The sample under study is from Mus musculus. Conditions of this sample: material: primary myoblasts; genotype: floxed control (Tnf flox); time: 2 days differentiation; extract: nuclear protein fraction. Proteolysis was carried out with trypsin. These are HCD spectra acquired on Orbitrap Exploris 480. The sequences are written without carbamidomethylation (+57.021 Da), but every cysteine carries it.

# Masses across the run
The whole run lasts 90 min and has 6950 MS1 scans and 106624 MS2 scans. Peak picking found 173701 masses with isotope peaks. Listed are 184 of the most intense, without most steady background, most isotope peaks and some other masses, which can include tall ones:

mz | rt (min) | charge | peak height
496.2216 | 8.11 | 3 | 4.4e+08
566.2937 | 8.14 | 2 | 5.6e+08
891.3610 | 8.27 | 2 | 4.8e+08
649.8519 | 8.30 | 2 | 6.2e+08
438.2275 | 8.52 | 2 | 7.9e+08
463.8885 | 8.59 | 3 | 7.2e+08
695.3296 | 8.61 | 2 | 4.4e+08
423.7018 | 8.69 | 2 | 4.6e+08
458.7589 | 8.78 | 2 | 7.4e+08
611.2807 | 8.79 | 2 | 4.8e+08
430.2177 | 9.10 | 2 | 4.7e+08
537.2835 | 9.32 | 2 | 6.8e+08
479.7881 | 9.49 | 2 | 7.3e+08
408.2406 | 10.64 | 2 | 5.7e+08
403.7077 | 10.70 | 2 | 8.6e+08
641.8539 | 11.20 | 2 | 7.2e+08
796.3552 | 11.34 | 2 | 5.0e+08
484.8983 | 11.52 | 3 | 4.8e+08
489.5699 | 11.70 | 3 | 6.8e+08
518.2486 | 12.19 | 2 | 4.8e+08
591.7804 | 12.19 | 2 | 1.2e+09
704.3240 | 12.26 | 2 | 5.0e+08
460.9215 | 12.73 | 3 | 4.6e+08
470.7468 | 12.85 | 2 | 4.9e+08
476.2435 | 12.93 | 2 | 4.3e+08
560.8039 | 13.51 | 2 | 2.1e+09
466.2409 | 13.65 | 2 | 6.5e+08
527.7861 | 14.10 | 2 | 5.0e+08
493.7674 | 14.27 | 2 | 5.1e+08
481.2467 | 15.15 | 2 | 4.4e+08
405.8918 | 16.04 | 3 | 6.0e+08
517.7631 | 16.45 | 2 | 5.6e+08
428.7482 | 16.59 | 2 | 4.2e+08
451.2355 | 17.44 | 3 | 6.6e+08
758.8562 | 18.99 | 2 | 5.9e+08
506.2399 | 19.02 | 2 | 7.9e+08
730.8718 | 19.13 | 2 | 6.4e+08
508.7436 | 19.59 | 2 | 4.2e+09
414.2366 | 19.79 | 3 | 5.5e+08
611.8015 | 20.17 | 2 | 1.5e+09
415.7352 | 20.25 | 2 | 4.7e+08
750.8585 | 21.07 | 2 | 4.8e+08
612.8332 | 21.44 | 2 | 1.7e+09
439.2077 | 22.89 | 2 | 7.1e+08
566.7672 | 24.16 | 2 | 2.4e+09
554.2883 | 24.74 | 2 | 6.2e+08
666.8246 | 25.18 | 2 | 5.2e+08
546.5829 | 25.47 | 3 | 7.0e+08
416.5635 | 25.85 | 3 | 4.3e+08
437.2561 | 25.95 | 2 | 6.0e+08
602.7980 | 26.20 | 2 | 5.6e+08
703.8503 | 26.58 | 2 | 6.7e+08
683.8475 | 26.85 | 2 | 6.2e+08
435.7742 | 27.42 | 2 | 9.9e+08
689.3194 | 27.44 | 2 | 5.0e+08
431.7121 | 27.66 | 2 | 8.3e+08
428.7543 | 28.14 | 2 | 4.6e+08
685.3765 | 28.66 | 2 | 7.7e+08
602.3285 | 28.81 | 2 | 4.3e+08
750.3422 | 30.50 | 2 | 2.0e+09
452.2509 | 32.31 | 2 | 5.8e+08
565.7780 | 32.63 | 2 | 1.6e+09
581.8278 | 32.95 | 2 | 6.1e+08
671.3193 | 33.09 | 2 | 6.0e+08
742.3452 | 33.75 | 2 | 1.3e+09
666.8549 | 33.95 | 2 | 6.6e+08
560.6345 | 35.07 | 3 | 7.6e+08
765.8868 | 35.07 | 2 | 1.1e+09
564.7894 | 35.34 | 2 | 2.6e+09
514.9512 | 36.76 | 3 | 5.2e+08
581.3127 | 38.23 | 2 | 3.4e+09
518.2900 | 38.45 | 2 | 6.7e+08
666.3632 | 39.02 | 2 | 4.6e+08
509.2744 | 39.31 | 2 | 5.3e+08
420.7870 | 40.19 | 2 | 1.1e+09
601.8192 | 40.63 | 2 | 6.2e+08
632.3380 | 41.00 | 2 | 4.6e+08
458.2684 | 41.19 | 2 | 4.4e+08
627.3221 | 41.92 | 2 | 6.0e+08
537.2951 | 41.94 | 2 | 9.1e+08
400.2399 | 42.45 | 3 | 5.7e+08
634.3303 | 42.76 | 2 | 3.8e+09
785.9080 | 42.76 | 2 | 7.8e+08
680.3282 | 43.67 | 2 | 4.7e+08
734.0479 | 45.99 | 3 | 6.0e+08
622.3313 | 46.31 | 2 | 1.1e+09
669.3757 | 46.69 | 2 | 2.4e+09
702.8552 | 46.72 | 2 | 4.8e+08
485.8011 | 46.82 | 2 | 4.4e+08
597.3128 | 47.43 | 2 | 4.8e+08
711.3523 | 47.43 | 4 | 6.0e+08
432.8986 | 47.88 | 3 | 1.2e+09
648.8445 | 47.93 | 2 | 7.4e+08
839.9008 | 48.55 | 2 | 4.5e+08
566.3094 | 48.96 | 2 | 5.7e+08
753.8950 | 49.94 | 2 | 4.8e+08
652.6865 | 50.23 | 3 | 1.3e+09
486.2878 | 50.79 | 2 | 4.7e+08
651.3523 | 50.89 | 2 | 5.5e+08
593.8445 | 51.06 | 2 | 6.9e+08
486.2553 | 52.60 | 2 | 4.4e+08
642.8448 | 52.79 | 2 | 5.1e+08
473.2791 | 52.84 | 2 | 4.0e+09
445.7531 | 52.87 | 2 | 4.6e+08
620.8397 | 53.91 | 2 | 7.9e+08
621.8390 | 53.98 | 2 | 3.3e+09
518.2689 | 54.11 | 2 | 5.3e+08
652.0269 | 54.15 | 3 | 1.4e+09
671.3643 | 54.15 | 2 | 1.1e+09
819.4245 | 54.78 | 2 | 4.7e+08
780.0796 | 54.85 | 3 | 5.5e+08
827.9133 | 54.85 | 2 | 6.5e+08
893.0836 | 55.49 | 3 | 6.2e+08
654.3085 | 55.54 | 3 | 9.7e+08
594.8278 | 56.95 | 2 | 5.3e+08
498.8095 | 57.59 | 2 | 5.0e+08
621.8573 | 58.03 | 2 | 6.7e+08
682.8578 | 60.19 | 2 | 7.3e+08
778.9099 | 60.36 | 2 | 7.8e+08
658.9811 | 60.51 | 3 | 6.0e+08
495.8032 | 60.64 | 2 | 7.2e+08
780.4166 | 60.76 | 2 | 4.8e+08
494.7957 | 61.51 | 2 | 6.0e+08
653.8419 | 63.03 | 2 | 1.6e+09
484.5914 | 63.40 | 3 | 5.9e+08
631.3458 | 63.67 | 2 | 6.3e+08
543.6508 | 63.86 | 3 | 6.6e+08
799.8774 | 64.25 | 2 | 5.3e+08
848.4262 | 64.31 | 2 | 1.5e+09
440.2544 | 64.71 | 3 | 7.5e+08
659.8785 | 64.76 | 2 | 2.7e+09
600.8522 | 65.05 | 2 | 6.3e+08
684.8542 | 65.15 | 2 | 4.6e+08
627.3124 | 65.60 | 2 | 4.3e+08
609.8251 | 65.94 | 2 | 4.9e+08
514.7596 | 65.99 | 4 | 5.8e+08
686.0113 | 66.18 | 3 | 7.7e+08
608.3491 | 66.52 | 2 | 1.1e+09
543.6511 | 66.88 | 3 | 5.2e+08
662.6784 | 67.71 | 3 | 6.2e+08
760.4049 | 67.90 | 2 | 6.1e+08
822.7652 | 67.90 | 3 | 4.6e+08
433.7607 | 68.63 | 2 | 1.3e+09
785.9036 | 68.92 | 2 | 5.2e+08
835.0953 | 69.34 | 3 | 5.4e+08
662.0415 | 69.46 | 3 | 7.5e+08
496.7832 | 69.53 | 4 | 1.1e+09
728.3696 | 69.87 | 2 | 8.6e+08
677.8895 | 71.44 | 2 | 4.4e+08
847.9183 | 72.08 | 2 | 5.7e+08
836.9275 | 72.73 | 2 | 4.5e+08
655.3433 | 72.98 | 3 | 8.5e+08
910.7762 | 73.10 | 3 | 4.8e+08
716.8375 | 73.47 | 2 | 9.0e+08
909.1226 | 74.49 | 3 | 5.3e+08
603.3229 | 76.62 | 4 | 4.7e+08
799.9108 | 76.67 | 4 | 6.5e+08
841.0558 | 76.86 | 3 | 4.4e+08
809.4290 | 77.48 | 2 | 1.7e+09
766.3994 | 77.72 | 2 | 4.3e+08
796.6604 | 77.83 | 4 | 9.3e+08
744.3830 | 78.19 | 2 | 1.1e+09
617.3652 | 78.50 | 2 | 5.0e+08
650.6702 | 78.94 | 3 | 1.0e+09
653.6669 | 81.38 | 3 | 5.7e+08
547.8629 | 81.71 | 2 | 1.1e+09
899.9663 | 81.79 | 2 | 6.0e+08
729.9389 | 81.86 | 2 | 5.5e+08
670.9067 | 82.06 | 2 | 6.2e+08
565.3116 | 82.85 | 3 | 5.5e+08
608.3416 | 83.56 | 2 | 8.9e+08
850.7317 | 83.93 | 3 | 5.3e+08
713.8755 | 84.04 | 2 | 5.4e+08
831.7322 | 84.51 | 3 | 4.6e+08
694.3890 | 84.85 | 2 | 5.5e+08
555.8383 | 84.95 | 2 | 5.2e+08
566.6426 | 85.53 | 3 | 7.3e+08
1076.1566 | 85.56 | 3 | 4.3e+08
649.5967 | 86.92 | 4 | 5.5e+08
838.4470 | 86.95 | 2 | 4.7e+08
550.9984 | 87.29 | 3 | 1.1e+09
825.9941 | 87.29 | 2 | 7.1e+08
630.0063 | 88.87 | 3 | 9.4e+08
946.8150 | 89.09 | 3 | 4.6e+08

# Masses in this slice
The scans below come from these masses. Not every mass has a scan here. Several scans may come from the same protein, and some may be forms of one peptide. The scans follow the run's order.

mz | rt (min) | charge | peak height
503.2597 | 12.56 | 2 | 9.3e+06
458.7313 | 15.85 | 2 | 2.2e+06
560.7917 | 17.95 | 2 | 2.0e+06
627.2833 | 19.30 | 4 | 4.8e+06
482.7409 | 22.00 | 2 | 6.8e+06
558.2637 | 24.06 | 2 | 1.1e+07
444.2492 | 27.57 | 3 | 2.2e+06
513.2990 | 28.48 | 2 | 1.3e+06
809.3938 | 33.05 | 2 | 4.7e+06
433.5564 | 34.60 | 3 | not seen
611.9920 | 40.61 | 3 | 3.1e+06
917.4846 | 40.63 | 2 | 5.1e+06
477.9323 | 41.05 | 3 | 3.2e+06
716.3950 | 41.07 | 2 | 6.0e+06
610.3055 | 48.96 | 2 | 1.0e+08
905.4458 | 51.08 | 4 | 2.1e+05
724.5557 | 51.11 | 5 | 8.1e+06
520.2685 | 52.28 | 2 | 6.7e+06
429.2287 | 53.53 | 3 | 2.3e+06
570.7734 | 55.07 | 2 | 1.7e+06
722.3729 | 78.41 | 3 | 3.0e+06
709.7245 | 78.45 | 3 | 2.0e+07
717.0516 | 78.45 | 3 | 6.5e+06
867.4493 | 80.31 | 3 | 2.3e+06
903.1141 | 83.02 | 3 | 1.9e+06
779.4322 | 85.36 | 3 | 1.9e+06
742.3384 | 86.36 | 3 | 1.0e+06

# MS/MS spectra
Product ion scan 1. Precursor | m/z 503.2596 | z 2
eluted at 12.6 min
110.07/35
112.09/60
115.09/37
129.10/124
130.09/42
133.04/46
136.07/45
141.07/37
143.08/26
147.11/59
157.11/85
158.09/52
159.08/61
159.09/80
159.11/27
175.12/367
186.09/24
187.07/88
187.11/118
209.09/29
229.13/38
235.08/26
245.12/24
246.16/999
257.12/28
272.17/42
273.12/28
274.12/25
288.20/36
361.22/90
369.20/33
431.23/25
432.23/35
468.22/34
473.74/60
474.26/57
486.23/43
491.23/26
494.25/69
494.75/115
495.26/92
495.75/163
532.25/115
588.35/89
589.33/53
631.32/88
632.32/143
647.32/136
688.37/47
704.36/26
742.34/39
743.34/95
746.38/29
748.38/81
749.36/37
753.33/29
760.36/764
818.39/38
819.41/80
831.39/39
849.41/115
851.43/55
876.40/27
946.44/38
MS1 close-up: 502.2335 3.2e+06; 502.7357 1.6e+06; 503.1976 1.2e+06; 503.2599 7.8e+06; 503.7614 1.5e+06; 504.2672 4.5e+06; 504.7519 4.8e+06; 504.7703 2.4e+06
Interpretation: RPYDLDAR
Confidence: 95%
Close rivals: none close
From: Scaffold attachment factor B2 (Safb2, Q80YR5)
Interpreted peaks: 112.09 imm R-17, 136.07 imm Y, 157.11 y1-18, 158.09 y1-17, 159.08 internal DA-28, 175.12 y1, 187.07 internal DA, 229.13 y2-17, 246.16 y2, 474.26 y4, 494.25 parent-18^2, 494.75 parent-17^2, 532.25 b4, 743.34 b6-17, 760.36 b6, 849.41 y7

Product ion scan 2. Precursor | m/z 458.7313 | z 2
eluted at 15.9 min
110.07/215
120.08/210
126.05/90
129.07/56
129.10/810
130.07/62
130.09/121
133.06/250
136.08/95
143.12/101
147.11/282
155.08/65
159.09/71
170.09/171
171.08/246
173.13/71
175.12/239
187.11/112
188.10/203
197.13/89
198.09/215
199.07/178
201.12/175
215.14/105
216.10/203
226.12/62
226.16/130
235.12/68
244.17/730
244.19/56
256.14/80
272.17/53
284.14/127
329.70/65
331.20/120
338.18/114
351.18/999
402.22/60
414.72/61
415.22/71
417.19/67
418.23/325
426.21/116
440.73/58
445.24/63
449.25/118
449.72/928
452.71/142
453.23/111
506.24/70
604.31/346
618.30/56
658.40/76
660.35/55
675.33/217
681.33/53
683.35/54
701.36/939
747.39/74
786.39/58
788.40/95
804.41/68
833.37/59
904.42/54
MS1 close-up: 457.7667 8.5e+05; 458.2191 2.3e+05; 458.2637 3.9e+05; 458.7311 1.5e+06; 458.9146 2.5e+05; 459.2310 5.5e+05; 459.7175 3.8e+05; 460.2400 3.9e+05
Interpretation: QSPWSSPK
Confidence: 99%
Close rivals: none close
From: Leiomodin-2 (Lmod2, Q3UHZ5)
Interpreted peaks: 129.10 y1-18, 130.09 y1-17, 147.11 y1, 159.09 imm W, 188.10 a2, 198.09 b2-18, 199.07 b2-17, 216.10 b2, 226.16 y2-18, 244.17 y2, 256.14 internal PW-28, 284.14 internal PW, 331.20 y3, 351.18 y6^2, 418.23 y4, 449.72 parent-18^2, 604.31 y5, 683.35 y6-18, 701.36 y6, 788.40 y7

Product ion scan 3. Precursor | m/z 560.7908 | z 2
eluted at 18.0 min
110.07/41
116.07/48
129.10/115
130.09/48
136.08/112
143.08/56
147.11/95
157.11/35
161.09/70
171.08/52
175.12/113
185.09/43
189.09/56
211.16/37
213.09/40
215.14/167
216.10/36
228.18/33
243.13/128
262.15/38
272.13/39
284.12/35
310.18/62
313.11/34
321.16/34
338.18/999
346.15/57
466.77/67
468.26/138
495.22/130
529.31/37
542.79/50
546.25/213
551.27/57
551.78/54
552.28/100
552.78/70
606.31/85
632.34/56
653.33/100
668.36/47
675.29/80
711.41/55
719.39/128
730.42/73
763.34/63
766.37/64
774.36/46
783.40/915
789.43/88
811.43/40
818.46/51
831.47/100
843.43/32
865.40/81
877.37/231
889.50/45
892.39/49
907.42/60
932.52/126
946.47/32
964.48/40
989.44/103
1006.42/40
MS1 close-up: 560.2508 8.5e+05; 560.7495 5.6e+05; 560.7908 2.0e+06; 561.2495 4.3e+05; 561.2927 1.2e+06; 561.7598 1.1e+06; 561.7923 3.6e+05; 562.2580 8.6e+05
Interpretation: RVPDSIDYR
Confidence: 99%
Close rivals: none close
From: Cathepsin K (Ctsk, P55097)
Interpreted peaks: 136.08 imm Y, 157.11 y1-18, 175.12 y1, 185.09 internal PD-28, 213.09 internal PD, 228.18 a2, 321.16 y2-17, 338.18 y2, 468.26 b4, 551.78 parent-18^2, 552.28 parent-17^2, 653.33 y5, 766.37 b7-17, 783.40 b7, 946.47 b8, 964.48 y8

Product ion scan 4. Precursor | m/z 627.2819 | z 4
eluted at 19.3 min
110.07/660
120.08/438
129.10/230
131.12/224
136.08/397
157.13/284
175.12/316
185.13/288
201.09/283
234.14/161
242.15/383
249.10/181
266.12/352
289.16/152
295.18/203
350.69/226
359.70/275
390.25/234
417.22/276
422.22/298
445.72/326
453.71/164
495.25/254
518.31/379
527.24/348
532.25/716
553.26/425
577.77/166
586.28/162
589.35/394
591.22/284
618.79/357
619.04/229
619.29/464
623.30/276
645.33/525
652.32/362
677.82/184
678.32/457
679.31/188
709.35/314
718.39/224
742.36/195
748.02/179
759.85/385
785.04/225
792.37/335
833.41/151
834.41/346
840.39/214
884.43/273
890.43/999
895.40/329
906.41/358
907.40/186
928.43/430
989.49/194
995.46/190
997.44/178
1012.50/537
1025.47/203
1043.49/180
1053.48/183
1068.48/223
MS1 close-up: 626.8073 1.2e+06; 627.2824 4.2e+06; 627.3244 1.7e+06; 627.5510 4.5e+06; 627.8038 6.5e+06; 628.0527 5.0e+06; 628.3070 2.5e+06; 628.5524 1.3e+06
Interpretation: none found
A peptide near this m/z would explain some peaks: HQGVMVGMGQKDSYVGDEAQSKR, charge 4, m/z 627.55; its peaks: 175.12 y1, 266.12 b2, 390.25 y3, 422.22 b4, 518.31 y4, 553.26 b5, 589.35 y5, 652.32 b6, 709.35 b7, 718.39 y6, 833.41 y7, 840.39 b8, 890.43 y8, 1025.47 b10

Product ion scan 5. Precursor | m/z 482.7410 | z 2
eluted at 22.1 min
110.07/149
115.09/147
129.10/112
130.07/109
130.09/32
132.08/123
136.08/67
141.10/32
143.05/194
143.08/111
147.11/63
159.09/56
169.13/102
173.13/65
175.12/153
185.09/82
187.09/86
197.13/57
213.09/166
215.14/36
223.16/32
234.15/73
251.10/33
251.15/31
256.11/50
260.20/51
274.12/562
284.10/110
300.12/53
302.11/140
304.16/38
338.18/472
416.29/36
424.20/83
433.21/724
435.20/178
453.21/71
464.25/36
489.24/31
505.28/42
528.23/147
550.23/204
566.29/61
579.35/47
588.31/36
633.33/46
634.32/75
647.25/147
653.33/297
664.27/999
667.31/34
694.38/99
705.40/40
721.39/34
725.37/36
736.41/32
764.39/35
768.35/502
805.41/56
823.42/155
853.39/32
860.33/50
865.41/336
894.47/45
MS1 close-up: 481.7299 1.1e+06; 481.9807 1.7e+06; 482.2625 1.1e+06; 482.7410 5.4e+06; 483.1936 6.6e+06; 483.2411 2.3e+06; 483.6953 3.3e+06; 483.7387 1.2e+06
Compared with scan 3, the neutral mass is about 156.10 Da lighter. Shared peaks include scan 3's y1, y2 and y5.
Interpretation: VPDSIDYR
Confidence: 99%
Close rivals: none close
From: Cathepsin K (Ctsk, P55097)
Interpreted peaks: 136.08 imm Y, 169.13 a2, 175.12 y1, 197.13 b2, 300.12 internal PDS, 338.18 y2, 424.20 y7-18^2, 433.21 y7^2, 435.20 y3-18, 453.21 y3, 528.23 internal PDSID, 566.29 y4, 653.33 y5, 768.35 y6, 865.41 y7

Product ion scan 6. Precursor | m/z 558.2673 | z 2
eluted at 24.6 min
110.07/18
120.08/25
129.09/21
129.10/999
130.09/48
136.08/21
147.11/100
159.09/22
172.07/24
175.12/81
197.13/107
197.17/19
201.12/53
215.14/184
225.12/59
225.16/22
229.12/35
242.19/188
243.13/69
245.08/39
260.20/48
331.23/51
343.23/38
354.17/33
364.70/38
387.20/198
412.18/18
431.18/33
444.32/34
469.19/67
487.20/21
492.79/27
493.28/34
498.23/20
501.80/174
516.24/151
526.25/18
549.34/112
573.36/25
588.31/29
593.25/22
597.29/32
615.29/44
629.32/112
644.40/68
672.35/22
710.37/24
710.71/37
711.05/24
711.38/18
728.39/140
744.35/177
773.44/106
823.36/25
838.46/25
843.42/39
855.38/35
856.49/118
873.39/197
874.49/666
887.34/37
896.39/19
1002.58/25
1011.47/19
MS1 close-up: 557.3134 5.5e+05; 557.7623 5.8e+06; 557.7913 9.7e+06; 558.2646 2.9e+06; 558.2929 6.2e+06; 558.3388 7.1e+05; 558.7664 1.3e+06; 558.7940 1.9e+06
Interpretation: ELEDIEPDR
Confidence: 99%
Close rivals: none close
From: Leiomodin-2 (Lmod2, Q3UHZ5)
Interpreted peaks: 175.12 y1, 215.14 a2, 225.12 b2-18, 243.13 b2, 354.17 b3-18, 387.20 y3, 469.19 b4-18, 487.20 b4, 498.23 y4-18, 516.24 y4, 629.32 y5, 744.35 y6, 855.38 y7-18, 873.39 y7
Probable second peptide in the scan: LKTEAEIALK, charge 2, m/z 558.34; its peaks: 147.11 y1, 242.19 b2, 260.20 y2, 331.23 y3, 343.23 b3, 444.32 y4, 573.36 y5, 644.40 y6, 672.35 b6, 773.44 y7, 874.49 y8, 1002.58 y9

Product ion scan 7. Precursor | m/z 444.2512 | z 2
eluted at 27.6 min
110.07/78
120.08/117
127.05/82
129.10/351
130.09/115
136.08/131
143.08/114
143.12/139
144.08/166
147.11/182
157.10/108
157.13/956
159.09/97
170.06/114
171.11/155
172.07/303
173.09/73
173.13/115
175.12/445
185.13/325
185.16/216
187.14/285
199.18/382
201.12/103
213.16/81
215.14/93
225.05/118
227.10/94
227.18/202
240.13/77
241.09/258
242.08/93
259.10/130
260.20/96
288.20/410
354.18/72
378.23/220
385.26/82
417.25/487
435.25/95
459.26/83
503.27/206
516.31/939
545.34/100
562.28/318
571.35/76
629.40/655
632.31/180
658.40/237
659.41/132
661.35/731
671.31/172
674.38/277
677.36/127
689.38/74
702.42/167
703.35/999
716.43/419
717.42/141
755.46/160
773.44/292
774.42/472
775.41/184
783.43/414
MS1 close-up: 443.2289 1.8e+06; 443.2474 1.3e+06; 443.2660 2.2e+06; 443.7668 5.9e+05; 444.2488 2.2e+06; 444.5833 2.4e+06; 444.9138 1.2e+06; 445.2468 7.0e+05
Interpretation: NGSLVEIR
Confidence: 99%
Close rivals: none close
From: Large ribosomal subunit protein uL6 (Rpl9, P51410)
Interpreted peaks: 144.08 a2, 172.07 b2, 175.12 y1, 241.09 b3-18, 242.08 b3-17, 259.10 b3, 288.20 y2, 354.18 b4-18, 378.23 y7-18^2, 417.25 y3, 435.25 parent-18^2, 516.31 y4, 629.40 y5, 716.43 y6, 773.44 y7

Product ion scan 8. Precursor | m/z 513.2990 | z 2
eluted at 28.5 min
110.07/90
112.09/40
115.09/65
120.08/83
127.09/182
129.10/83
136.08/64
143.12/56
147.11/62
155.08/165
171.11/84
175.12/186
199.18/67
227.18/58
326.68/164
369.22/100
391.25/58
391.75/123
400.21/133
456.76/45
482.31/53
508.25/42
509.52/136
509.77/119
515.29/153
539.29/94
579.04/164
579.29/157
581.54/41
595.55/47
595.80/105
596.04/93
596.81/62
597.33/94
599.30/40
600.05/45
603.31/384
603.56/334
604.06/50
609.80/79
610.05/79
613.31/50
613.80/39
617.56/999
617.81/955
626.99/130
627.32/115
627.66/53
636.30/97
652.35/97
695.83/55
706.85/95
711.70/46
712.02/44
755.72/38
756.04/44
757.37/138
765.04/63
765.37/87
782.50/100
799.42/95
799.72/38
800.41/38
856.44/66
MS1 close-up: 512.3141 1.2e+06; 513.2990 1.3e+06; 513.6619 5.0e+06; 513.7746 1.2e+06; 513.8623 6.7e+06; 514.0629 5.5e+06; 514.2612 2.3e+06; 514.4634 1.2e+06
Interpretation: LLFHGSPVR
Confidence: 99%
Close rivals: none close
From: Protein mono-ADP-ribosyltransferase PARP4 (Parp4, E9PYK3)
Interpreted peaks: 110.07 imm H, 112.09 imm R-17, 120.08 imm F, 175.12 y1, 199.18 a2, 227.18 b2, 326.68 y6^2, 400.21 y7^2, 456.76 y8^2, 515.29 y5, 652.35 y6, 799.42 y7

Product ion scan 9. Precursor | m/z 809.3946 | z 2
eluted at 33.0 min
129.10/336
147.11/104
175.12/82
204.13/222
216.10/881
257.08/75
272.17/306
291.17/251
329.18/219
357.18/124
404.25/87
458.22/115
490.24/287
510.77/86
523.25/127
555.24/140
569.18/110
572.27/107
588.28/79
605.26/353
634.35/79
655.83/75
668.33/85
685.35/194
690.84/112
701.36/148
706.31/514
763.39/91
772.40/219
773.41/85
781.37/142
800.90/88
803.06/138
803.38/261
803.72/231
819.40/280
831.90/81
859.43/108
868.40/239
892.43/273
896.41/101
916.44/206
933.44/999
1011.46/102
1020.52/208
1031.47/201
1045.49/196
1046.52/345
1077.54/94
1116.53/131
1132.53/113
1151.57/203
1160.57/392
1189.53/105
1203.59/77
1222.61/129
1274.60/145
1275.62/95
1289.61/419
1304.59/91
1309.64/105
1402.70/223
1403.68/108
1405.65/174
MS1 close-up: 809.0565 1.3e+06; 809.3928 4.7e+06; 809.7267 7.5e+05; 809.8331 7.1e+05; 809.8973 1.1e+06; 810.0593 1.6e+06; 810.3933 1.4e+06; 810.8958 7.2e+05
Interpretation: SQIENINLTN[Deamidated]GNSGR
Confidence: 98%
Close rivals: none close
From: Leiomodin-2 (Lmod2, Q3UHZ5)
Interpreted peaks: 175.12 y1, 216.10 b2, 329.18 b3, 357.18 internal IEN, 458.22 b4, 490.24 y5, 555.24 b5-17, 572.27 b5, 605.26 y6, 668.33 b6-17, 685.35 b6, 706.31 y7, 819.40 y8, 933.44 y9, 1046.52 y10, 1160.57 y11, 1289.61 y12, 1402.70 y13

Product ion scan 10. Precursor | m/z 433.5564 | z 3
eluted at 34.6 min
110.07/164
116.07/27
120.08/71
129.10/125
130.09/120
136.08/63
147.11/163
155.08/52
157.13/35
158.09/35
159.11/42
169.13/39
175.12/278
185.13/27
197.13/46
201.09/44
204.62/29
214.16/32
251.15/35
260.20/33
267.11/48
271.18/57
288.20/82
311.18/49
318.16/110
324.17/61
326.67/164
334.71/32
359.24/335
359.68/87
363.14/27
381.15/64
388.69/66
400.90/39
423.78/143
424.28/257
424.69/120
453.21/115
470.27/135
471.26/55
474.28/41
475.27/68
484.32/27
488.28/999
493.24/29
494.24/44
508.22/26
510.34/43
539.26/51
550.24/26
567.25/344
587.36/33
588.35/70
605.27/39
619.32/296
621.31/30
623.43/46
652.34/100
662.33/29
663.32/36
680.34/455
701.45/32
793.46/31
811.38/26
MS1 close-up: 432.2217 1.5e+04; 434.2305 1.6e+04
Interpretation: SVHENLMEAIR
Confidence: 99%
Close rivals: none close
From: Leiomodin-2 (Lmod2, Q3UHZ5)
Interpreted peaks: 110.07 imm H, 157.13 internal AI-28, 158.09 y1-17, 159.11 a2, 175.12 y1, 185.13 internal AI, 201.09 internal EA, 267.11 internal HE, 271.18 y2-17, 288.20 y2, 324.17 b3, 359.24 y3, 363.14 internal HEN-18, 381.15 internal HEN, 453.21 b4, 470.27 y4-18, 488.28 y4, 539.26 a5, 567.25 b5, 619.32 y5, 652.34 a6, 662.33 b6-18, 663.32 b6-17, 680.34 b6, 811.38 b7

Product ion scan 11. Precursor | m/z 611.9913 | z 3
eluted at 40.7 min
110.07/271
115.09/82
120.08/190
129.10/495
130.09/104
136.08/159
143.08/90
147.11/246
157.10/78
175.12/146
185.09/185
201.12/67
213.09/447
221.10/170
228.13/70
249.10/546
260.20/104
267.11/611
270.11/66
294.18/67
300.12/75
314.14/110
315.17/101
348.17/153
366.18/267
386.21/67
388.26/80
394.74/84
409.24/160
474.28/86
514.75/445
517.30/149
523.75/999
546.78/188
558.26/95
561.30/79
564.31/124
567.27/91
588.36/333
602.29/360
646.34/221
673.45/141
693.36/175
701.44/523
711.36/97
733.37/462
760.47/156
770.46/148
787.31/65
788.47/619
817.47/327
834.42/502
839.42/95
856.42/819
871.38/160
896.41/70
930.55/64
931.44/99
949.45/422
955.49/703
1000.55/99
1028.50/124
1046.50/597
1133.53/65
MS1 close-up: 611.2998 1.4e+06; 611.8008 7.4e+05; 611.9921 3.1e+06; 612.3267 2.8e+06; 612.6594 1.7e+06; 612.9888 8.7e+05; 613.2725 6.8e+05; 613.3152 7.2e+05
Interpretation: KVFVGGLSPDTSEEQIK
Confidence: 99%
Close rivals: none close
From: Heterogeneous nuclear ribonucleoprotein D-like (Hnrnpdl, Q9Z130)
Interpreted peaks: 120.08 imm F, 129.10 y1-18, 130.09 y1-17, 147.11 y1, 157.10 internal VG, 185.09 internal SP, 201.12 internal LS, 213.09 internal PD, 228.13 internal GGL, 260.20 y2, 300.12 internal SPD, 314.14 internal PDT, 315.17 internal GGLS, 388.26 y3, 394.74 b8^2, 514.75 y9-18^2, 517.30 y4, 523.75 y9^2, 558.26 y10-18^2, 567.27 y10^2, 588.36 b6, 646.34 y5, 701.44 b7, 733.37 y6, 760.47 a8, 770.46 b8-18, 788.47 b8, 834.42 y7, 931.44 y8-18, 949.45 y8, 1000.55 b10, 1028.50 y9-18, 1046.50 y9, 1133.53 y10

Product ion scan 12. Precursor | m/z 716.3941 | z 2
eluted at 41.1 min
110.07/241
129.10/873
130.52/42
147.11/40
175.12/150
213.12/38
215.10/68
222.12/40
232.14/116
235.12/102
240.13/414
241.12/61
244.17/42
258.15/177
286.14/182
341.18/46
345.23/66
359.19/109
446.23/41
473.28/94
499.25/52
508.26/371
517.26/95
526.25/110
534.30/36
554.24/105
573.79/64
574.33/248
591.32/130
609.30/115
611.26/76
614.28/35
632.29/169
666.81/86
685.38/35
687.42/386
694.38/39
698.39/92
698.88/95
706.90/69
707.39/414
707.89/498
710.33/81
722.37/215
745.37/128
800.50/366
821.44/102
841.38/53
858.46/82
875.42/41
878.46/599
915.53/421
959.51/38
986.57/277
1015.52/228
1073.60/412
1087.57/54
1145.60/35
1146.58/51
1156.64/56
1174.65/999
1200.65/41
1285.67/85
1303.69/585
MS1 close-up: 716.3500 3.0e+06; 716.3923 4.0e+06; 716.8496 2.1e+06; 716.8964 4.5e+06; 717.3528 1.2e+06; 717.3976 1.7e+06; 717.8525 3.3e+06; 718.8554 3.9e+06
Interpretation: KETSADILTQIGR
Confidence: 99%
Close rivals: none close
From: Voltage-gated monoatomic cation channel TMEM109 (Tmem109, Q3UBX0)
Interpreted peaks: 175.12 y1, 232.14 y2, 240.13 b2-18, 241.12 b2-17, 258.15 b2, 341.18 b3-18, 345.23 y3, 359.19 b3, 446.23 b4, 473.28 y4, 499.25 b5-18, 517.26 b5, 574.33 y5, 614.28 b6-18, 632.29 b6, 687.42 y6, 707.39 parent-18^2, 707.89 parent-17^2, 745.37 b7, 800.50 y7, 858.46 b8, 915.53 y8, 959.51 b9, 986.57 y9, 1073.60 y10, 1087.57 b10, 1156.64 y11-18, 1174.65 y11, 1200.65 b11, 1285.67 y12-18, 1303.69 y12
Probable second peptide in the scan: VDAMHGVMGPYVR, charge 2, m/z 716.35; its peaks: 215.10 b2, 286.14 b3, 534.30 y4, 554.24 b5, 591.32 y5, 611.26 b6, 710.33 b7, 722.37 y6, 821.44 y7, 841.38 b8, 878.46 y8, 1015.52 y9

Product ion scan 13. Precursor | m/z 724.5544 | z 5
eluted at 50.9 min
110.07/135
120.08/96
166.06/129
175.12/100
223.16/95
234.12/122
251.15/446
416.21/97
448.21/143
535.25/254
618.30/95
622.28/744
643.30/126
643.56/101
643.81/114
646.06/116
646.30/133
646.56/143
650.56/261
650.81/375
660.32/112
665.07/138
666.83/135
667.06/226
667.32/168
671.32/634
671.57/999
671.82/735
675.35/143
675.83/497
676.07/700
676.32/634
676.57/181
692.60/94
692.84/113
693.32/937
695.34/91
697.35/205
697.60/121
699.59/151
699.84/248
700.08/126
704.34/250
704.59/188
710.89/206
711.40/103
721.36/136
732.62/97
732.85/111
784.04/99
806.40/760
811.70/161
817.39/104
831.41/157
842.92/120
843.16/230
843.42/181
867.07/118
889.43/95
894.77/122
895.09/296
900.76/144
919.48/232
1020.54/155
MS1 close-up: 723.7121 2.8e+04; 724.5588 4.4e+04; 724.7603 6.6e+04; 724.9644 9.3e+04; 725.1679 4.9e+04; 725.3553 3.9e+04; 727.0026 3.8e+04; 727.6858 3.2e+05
Interpretation: LHTFESHKDEIFQVHWSPHNETILASSGTDR
Confidence: 90%
Close rivals: none close
From: Histone-binding protein RBBP7 (Rbbp7, Q60973)
Interpreted peaks: 110.07 imm H, 120.08 imm F, 175.12 y1, 223.16 a2, 251.15 b2, 448.21 y4, 535.25 y5, 622.28 y6, 660.32 b11-18^2, 693.32 y7, 806.40 y8, 867.07 b21^3, 900.76 b22^3, 919.48 y9, 1020.54 y10

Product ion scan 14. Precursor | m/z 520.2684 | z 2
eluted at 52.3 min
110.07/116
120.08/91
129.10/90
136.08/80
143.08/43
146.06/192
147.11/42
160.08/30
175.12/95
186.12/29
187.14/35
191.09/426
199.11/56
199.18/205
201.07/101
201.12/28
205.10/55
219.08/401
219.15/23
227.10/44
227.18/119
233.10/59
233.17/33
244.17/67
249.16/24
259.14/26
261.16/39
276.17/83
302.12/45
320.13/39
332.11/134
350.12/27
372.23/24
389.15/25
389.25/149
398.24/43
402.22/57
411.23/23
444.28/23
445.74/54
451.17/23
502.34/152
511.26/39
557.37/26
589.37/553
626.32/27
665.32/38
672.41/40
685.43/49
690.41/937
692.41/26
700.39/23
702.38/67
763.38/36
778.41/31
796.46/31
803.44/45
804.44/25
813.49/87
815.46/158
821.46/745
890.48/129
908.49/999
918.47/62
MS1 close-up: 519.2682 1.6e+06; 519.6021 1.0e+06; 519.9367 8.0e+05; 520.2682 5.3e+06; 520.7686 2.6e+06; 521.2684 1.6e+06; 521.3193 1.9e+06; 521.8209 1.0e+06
Interpretation: MSMTSILTR
Confidence: 99%
Close rivals: none close
From: Leiomodin-2 (Lmod2, Q3UHZ5)
Interpreted peaks: 175.12 y1, 191.09 a2, 199.18 internal IL-28, 201.07 b2-18, 201.12 internal SI, 205.10 internal MT-28, 219.08 b2, 227.18 internal IL, 233.10 internal MT, 259.14 y2-17, 276.17 y2, 302.12 internal SMT-18, 320.13 internal SMT, 332.11 b3-18, 350.12 b3, 372.23 y3-17, 389.25 y3, 402.22 y7-18^2, 411.23 y7^2, 445.74 y8-18^2, 451.17 b4, 502.34 y4, 511.26 parent-18^2, 589.37 y5, 672.41 y6-18, 690.41 y6, 803.44 y7-18, 804.44 y7-17, 821.46 y7, 890.48 y8-18, 908.49 y8

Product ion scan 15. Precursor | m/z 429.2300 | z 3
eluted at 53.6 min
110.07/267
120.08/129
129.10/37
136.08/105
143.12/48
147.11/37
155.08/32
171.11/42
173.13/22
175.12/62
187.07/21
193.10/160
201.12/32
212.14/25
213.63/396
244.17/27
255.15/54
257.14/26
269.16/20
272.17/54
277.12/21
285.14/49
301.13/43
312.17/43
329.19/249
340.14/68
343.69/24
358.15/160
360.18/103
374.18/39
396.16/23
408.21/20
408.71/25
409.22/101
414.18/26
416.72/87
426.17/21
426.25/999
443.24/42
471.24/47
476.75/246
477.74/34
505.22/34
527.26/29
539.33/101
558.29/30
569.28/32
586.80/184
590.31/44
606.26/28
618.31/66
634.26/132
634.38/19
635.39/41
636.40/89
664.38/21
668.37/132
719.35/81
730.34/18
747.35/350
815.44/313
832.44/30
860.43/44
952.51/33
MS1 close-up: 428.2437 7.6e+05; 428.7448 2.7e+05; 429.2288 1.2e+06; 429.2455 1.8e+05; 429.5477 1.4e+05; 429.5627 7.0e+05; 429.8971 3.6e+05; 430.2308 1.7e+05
Interpretation: LGYHFELPGPR
Confidence: 99%
Close rivals: none close
From: Leiomodin-2 (Lmod2, Q3UHZ5)
Interpreted peaks: 110.07 imm H, 120.08 imm F, 136.08 imm Y, 143.12 a2, 155.08 internal PG, 171.11 b2, 175.12 y1, 213.63 y4^2, 255.15 y2-17, 257.14 internal HF-28, 272.17 y2, 277.12 internal FE, 285.14 internal HF, 301.13 internal YH, 312.17 y3-17, 329.19 y3, 358.15 internal GYH, 374.18 b6^2, 396.16 internal HFE-18, 409.22 y4-17, 414.18 internal HFE, 426.25 y4, 443.24 a4, 471.24 b4, 476.75 y8^2, 505.22 internal GYHF, 527.26 internal HFEL, 539.33 y5, 558.29 y9^2, 586.80 y10^2, 590.31 a5, 618.31 b5, 668.37 y6, 719.35 a6, 747.35 b6, 815.44 y7, 832.44 a7, 860.43 b7, 952.51 y8

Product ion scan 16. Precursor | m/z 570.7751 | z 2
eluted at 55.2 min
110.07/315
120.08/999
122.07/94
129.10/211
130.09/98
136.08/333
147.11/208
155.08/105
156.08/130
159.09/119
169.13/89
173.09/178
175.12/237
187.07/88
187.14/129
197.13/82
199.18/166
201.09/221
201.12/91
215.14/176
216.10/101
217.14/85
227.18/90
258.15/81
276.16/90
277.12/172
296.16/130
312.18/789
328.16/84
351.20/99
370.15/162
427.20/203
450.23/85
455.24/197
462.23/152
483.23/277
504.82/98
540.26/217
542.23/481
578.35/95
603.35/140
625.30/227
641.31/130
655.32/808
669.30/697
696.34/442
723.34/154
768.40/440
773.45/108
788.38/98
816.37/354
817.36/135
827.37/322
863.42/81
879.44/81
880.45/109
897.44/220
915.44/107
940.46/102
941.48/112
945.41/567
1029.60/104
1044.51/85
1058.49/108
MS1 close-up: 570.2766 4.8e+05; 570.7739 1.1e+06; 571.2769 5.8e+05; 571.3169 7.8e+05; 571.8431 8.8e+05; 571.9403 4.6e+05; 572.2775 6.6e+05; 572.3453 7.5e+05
Interpretation: EALMAYWEK
Confidence: 99%
Close rivals: none close
From: Leiomodin-2 (Lmod2, Q3UHZ5)
Interpreted peaks: 129.10 y1-18, 130.09 y1-17, 136.08 imm Y, 147.11 y1, 159.09 imm W, 173.09 a2, 201.09 b2, 258.15 y2-18, 276.16 y2, 296.16 b3-18, 427.20 b4-18, 462.23 y3, 625.30 y4, 696.34 y5, 827.37 y6, 940.46 y7

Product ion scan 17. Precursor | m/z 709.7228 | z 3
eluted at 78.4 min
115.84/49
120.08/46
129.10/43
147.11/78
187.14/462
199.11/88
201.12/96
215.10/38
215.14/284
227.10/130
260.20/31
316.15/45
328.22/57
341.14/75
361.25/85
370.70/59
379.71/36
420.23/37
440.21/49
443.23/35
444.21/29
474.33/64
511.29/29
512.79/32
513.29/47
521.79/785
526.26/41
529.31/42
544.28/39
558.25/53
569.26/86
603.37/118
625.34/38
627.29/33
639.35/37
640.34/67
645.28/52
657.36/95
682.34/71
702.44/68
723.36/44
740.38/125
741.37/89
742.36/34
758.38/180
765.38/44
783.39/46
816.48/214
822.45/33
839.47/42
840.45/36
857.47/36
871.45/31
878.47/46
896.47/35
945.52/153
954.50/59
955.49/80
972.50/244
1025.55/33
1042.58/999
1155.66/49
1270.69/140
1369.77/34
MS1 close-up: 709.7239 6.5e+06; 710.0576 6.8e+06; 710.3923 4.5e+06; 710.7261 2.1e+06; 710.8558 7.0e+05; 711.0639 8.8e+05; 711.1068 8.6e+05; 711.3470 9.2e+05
Interpretation: TILSNQTVDIPENVEITLK
Confidence: 99%
Close rivals: none close
From: Large ribosomal subunit protein uL6 (Rpl9, P51410)
Interpreted peaks: 129.10 y1-18, 147.11 y1, 187.14 a2, 199.11 internal PE-28, 201.12 internal LS, 215.10 internal VD, 215.14 b2, 227.10 internal PE, 260.20 y2, 316.15 internal TVD, 328.22 b3, 341.14 internal PEN, 361.25 y3, 440.21 internal PENV, 443.23 internal LSNQ, 474.33 y4, 511.29 b5-18, 512.79 y9-18^2, 521.79 y9^2, 529.31 b5, 569.26 internal PENVE, 603.37 y5, 639.35 b6-18, 640.34 b6-17, 657.36 b6, 682.34 internal PENVEI, 702.44 y6, 741.37 b7-17, 816.48 y7, 839.47 b8-18, 840.45 b8-17, 857.47 b8, 945.52 y8, 954.50 b9-18, 955.49 b9-17, 972.50 b9, 1025.55 y9-17, 1042.58 y9, 1155.66 y10, 1270.69 y11, 1369.77 y12

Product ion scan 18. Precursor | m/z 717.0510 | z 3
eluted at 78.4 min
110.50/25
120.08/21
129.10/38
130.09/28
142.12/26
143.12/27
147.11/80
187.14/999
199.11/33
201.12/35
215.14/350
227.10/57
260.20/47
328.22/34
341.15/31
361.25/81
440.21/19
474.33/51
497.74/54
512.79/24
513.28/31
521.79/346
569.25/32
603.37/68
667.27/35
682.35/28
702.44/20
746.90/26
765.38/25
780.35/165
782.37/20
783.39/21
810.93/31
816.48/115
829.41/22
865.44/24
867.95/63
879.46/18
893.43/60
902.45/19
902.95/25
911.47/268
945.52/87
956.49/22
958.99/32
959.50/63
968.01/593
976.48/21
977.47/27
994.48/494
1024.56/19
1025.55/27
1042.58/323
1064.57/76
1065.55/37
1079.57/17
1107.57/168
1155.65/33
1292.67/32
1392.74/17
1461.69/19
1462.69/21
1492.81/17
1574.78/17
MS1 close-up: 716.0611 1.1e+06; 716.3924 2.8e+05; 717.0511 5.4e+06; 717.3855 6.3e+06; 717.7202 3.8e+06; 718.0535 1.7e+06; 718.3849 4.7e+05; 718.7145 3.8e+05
Relative to scan 17, the neutral mass is about 21.98 Da heavier. Recurring here: scan 17's y4, y5, y6, y7, y8, y9, y9^2 and y10. Moved by the same mass: that scan's b9 to 994.48, y11 to 1292.67.
Interpretation: TILSNQTVDIPENVEITLK with a sodium ion in place of a proton (+21.982 Da) (unlocalised)
Confidence: 90%
Close rivals: none close
From: Large ribosomal subunit protein uL6 (Rpl9, P51410)
Interpreted peaks: 129.10 y1-18, 130.09 y1-17, 147.11 y1, 187.14 a2, 199.11 internal PE-28, 201.12 internal LS, 215.14 b2, 227.10 internal PE, 260.20 y2, 328.22 b3, 341.15 internal PEN, 361.25 y3, 440.21 internal PENV, 474.33 y4, 512.79 y9-18^2, 513.28 y9-17^2, 521.79 y9^2, 569.25 internal PENVE, 603.37 y5, 702.44 y6, 746.90 y13^2, 810.93 y14^2, 816.48 y7, 867.95 y15^2, 902.95 y16-17^2, 911.47 y16^2, 945.52 y8, 959.50 y17-17^2, 968.01 y17^2, 976.48 b9-18, 994.48 b9, 1025.55 y9-17, 1042.58 y9, 1079.57 a10, 1107.57 b10, 1155.65 y10, 1292.67 y11

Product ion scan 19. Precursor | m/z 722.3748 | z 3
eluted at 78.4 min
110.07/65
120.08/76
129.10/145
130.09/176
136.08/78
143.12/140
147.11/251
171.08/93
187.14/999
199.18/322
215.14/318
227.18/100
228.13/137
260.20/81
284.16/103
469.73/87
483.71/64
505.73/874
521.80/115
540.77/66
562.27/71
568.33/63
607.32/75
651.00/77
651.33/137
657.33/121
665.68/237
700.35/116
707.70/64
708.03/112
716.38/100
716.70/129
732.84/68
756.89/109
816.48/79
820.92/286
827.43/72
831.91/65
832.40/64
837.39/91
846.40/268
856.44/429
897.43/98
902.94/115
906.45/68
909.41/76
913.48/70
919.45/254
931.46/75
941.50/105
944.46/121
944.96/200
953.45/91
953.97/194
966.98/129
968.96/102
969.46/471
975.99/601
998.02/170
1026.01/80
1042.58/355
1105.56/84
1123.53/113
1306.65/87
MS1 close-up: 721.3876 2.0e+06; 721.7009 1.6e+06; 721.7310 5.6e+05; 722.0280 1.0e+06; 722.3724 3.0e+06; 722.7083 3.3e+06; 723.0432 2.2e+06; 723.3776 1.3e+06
Interpretation: TILSNQTVDIPENVEITLK, carrying a calcium ion in place of two protons (+37.947 Da) at an undetermined site
Confidence: 40%
Close rivals: none close
From: Large ribosomal subunit protein uL6 (Rpl9, P51410), if the peptide is right
Interpreted peaks: 129.10 y1-18, 130.09 y1-17, 147.11 y1, 187.14 a2, 215.14 b2, 260.20 y2, 521.80 y9^2, 651.00 y17^3, 651.33 y17^3 isotope, 716.70 parent-17^3, 816.48 y7, 919.45 y16^2, 966.98 y17-18^2, 975.99 y17^2, 1042.58 y9, 1123.53 b10

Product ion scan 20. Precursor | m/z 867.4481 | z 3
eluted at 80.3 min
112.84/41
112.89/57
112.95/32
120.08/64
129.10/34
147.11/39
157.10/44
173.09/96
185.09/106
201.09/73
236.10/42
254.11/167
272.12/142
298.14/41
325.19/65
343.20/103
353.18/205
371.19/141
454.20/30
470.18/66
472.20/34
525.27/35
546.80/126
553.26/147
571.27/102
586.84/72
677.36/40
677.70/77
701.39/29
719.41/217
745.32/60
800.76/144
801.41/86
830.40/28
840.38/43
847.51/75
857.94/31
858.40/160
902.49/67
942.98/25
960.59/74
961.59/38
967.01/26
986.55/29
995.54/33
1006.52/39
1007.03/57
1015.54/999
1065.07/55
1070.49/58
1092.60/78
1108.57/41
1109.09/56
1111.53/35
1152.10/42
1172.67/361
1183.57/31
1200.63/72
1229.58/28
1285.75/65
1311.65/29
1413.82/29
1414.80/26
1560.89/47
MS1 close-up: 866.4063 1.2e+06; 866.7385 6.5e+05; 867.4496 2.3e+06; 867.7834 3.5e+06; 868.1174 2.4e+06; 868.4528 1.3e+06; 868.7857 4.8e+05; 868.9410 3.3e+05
Interpretation: AEPSSVPEAGDFQLPDIKPFTNIK
Confidence: 99%
Close rivals: none close
From: Protein mono-ADP-ribosyltransferase PARP4 (Parp4, E9PYK3)
Interpreted peaks: 120.08 imm F, 129.10 y1-18, 147.11 y1, 157.10 internal PS-28, 173.09 a2, 185.09 internal PS, 201.09 b2, 254.11 internal PSS-18, 272.12 internal PSS, 298.14 b3, 371.19 internal PSSV, 454.20 b5-18, 472.20 b5, 553.26 b6-18, 571.27 b6, 586.84 y10^2, 701.39 y6-18, 719.41 y6, 800.76 y22^3, 847.51 y7, 902.49 y16^2, 960.59 y8, 967.01 y17^2, 1006.52 y18-18^2, 1007.03 y18-17^2, 1015.54 y18^2, 1065.07 y19^2, 1108.57 y20^2, 1152.10 y21^2, 1172.67 y10, 1200.63 y22^2, 1285.75 y11, 1413.82 y12, 1560.89 y13

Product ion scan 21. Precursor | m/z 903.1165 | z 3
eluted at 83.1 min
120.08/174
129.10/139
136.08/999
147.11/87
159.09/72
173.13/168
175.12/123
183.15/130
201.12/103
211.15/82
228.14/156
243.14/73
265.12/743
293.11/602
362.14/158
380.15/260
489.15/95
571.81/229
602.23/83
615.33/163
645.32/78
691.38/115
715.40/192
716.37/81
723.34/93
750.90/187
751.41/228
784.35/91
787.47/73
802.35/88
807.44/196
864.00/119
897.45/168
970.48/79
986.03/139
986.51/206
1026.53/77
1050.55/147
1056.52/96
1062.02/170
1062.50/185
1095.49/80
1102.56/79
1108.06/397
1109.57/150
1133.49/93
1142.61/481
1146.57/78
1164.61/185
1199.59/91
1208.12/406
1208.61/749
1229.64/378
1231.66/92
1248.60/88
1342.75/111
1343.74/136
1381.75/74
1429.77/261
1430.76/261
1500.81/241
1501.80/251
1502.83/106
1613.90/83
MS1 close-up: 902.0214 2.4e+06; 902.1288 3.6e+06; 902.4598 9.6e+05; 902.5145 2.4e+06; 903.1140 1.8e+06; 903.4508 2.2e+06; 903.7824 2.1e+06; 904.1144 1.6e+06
Interpretation: YESIDEDELLASLSPEELKELER
Confidence: 99%
Close rivals: none close
From: Leiomodin-2 (Lmod2, Q3UHZ5)
Interpreted peaks: 136.08 imm Y, 173.13 internal SI-28, 175.12 y1, 201.12 internal SI, 243.14 internal EL, 265.12 a2, 293.11 b2, 362.14 b3-18, 380.15 b3, 489.15 internal DEDE, 571.81 y9^2, 615.33 y10^2, 715.40 y12^2, 750.90 y13^2, 751.41 y13^2 isotope, 787.47 y6, 807.44 y14^2, 864.00 y15^2, 897.45 parent-17^3, 986.03 y17^2, 1050.55 y18^2, 1108.06 y19^2, 1142.61 y9, 1164.61 y20^2, 1199.59 y21-17^2, 1208.12 y21^2, 1208.61 y21^2 isotope, 1229.64 y10, 1342.75 y11, 1429.77 y12, 1430.76 y12 isotope, 1500.81 y13, 1613.90 y14

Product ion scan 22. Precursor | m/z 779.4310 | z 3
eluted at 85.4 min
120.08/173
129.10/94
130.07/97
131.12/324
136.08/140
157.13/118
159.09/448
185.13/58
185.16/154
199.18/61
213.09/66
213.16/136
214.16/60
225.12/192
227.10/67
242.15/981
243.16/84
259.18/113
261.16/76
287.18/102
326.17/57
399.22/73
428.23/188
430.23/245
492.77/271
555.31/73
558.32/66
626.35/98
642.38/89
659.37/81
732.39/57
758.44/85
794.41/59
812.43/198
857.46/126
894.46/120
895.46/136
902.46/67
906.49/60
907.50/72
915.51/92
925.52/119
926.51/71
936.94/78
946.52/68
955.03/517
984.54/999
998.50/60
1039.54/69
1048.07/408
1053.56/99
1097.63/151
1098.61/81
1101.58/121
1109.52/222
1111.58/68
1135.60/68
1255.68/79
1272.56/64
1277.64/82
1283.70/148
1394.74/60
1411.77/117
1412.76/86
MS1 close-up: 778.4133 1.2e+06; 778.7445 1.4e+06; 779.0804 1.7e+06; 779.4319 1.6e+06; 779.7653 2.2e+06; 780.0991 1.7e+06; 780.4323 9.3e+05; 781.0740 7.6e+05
Interpretation: LQWPSLTVQWLPEVTKPEGK
Confidence: 99%
Close rivals: none close
From: Histone-binding protein RBBP7 (Rbbp7, Q60973)
Interpreted peaks: 129.10 y1-18, 159.09 imm W, 214.16 a2, 225.12 b2-17, 227.10 internal PE, 242.15 b2, 326.17 internal PEV, 399.22 internal PSLT, 428.23 b3, 430.23 y4, 492.77 y9^2, 558.32 y5, 626.35 internal PSLTVQ, 659.37 y6, 758.44 y7, 906.49 y16^2, 907.50 b8-18, 925.52 b8, 946.52 y17-17^2, 955.03 y17^2, 984.54 y9, 1039.54 y18-17^2, 1048.07 y18^2, 1097.63 y10, 1283.70 y11, 1394.74 y12-17, 1411.77 y12

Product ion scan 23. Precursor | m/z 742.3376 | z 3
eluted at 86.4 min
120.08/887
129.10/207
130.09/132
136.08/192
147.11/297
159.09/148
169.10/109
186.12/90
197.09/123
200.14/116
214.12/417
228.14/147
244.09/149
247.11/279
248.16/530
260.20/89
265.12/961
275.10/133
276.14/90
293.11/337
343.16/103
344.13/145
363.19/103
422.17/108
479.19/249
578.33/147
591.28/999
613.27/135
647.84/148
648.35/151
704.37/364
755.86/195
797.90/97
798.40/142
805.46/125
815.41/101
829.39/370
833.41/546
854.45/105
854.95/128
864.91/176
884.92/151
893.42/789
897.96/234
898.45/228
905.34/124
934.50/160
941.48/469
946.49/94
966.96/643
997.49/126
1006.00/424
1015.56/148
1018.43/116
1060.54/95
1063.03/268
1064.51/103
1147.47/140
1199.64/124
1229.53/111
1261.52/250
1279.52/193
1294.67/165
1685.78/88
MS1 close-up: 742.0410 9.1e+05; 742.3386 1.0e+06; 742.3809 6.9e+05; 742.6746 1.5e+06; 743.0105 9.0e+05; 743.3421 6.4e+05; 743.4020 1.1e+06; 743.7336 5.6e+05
Interpretation: EYFGAFGEIENIELPMDTK plus a sodium ion in place of a proton (+21.982 Da), site not determined
Confidence: 90%
Close rivals: none close
From: Heterogeneous nuclear ribonucleoprotein D-like (Hnrnpdl, Q9Z130)
Interpreted peaks: 120.08 imm F, 129.10 y1-18, 130.09 y1-17, 136.08 imm Y, 147.11 y1, 200.14 internal NI-28, 228.14 internal NI, 248.16 y2, 265.12 a2, 275.10 b2-18, 276.14 internal FGA, 293.11 b2, 344.13 internal PMD, 363.19 y3, 422.17 b3-18, 479.19 b4-18, 591.28 y5, 704.37 y6, 755.86 y13^2, 815.41 y7-18, 829.39 y14^2, 833.41 y7, 864.91 y15^2, 884.92 y16-17^2, 893.42 y16^2, 946.49 y8, 966.96 y17^2, 1060.54 y9, 1147.47 b10-18, 1261.52 b11-18, 1279.52 b11

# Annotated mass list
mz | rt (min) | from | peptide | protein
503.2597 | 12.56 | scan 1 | RPYDLDAR | Safb2
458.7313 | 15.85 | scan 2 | QSPWSSPK | Lmod2
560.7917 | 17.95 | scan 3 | RVPDSIDYR | Ctsk
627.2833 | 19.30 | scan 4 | unknown | -
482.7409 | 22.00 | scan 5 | VPDSIDYR | Ctsk
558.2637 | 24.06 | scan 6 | ELEDIEPDR | Lmod2
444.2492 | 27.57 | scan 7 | NGSLVEIR | Rpl9
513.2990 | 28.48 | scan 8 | LLFHGSPVR | Parp4
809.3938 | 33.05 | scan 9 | SQIENINLTN[Deamidated]GNSGR | Lmod2
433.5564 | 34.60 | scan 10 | SVHENLMEAIR | Lmod2
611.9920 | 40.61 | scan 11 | KVFVGGLSPDTSEEQIK | Hnrnpdl
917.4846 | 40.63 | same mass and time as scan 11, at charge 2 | KVFVGGLSPDTSEEQIK | Hnrnpdl
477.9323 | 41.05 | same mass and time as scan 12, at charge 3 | KETSADILTQIGR | Tmem109
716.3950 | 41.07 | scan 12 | KETSADILTQIGR | Tmem109
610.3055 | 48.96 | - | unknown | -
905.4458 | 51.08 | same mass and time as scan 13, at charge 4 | LHTFESHKDEIFQVHWSPHNETILASSGTDR | Rbbp7
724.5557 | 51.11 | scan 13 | LHTFESHKDEIFQVHWSPHNETILASSGTDR | Rbbp7
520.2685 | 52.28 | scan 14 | MSMTSILTR | Lmod2
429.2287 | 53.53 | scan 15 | LGYHFELPGPR | Lmod2
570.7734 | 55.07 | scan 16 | EALMAYWEK | Lmod2
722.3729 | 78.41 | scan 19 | TILSNQTVDIPENVEITLK with a calcium ion in place of two protons (+37.947 Da) (unlocalised) (only a guess) | Rpl9, if the peptide is right
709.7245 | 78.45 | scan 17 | TILSNQTVDIPENVEITLK | Rpl9
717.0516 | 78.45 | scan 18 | TILSNQTVDIPENVEITLK with a sodium ion in place of a proton (+21.982 Da); the site is not settled | Rpl9
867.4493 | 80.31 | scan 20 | AEPSSVPEAGDFQLPDIKPFTNIK | Parp4
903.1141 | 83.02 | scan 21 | YESIDEDELLASLSPEELKELER | Lmod2
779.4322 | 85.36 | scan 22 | LQWPSLTVQWLPEVTKPEGK | Rbbp7
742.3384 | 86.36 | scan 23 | EYFGAFGEIENIELPMDTK plus a sodium ion in place of a proton (+21.982 Da), site not determined | Hnrnpdl

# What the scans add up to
- Scans 2, 6, 9, 10, 14, 15, 16 and 21: 8 peptides of Leiomodin-2 (Lmod2, Q3UHZ5). These scans cover residues 13-44, 67-75, 172-186, 338-357, 402-409 and 523-533 of its 550 residues.
- Scans 3 and 5: 2 peptides of Cathepsin K (Ctsk, P55097). These scans cover residues 114-122 of its 329 residues.
- Scans 7, 17 and 18: 2 peptides of Large ribosomal subunit protein uL6 (Rpl9, P51410). These scans cover residues 3-21 and 108-115 of its 192 residues. Scan 19 may belong here too.
- Scans 8 and 20: 2 peptides of Protein mono-ADP-ribosyltransferase PARP4 (Parp4, E9PYK3). These scans cover residues 428-436 and 580-603 of its 1969 residues.
- Scans 11 and 23: 2 peptides of Heterogeneous nuclear ribonucleoprotein D-like (Hnrnpdl, Q9Z130). These scans cover residues 115-150 of its 301 residues.
- Scans 13 and 22: 2 peptides of Histone-binding protein RBBP7 (Rbbp7, Q60973). These scans cover residues 39-58 and 309-339 of its 425 residues.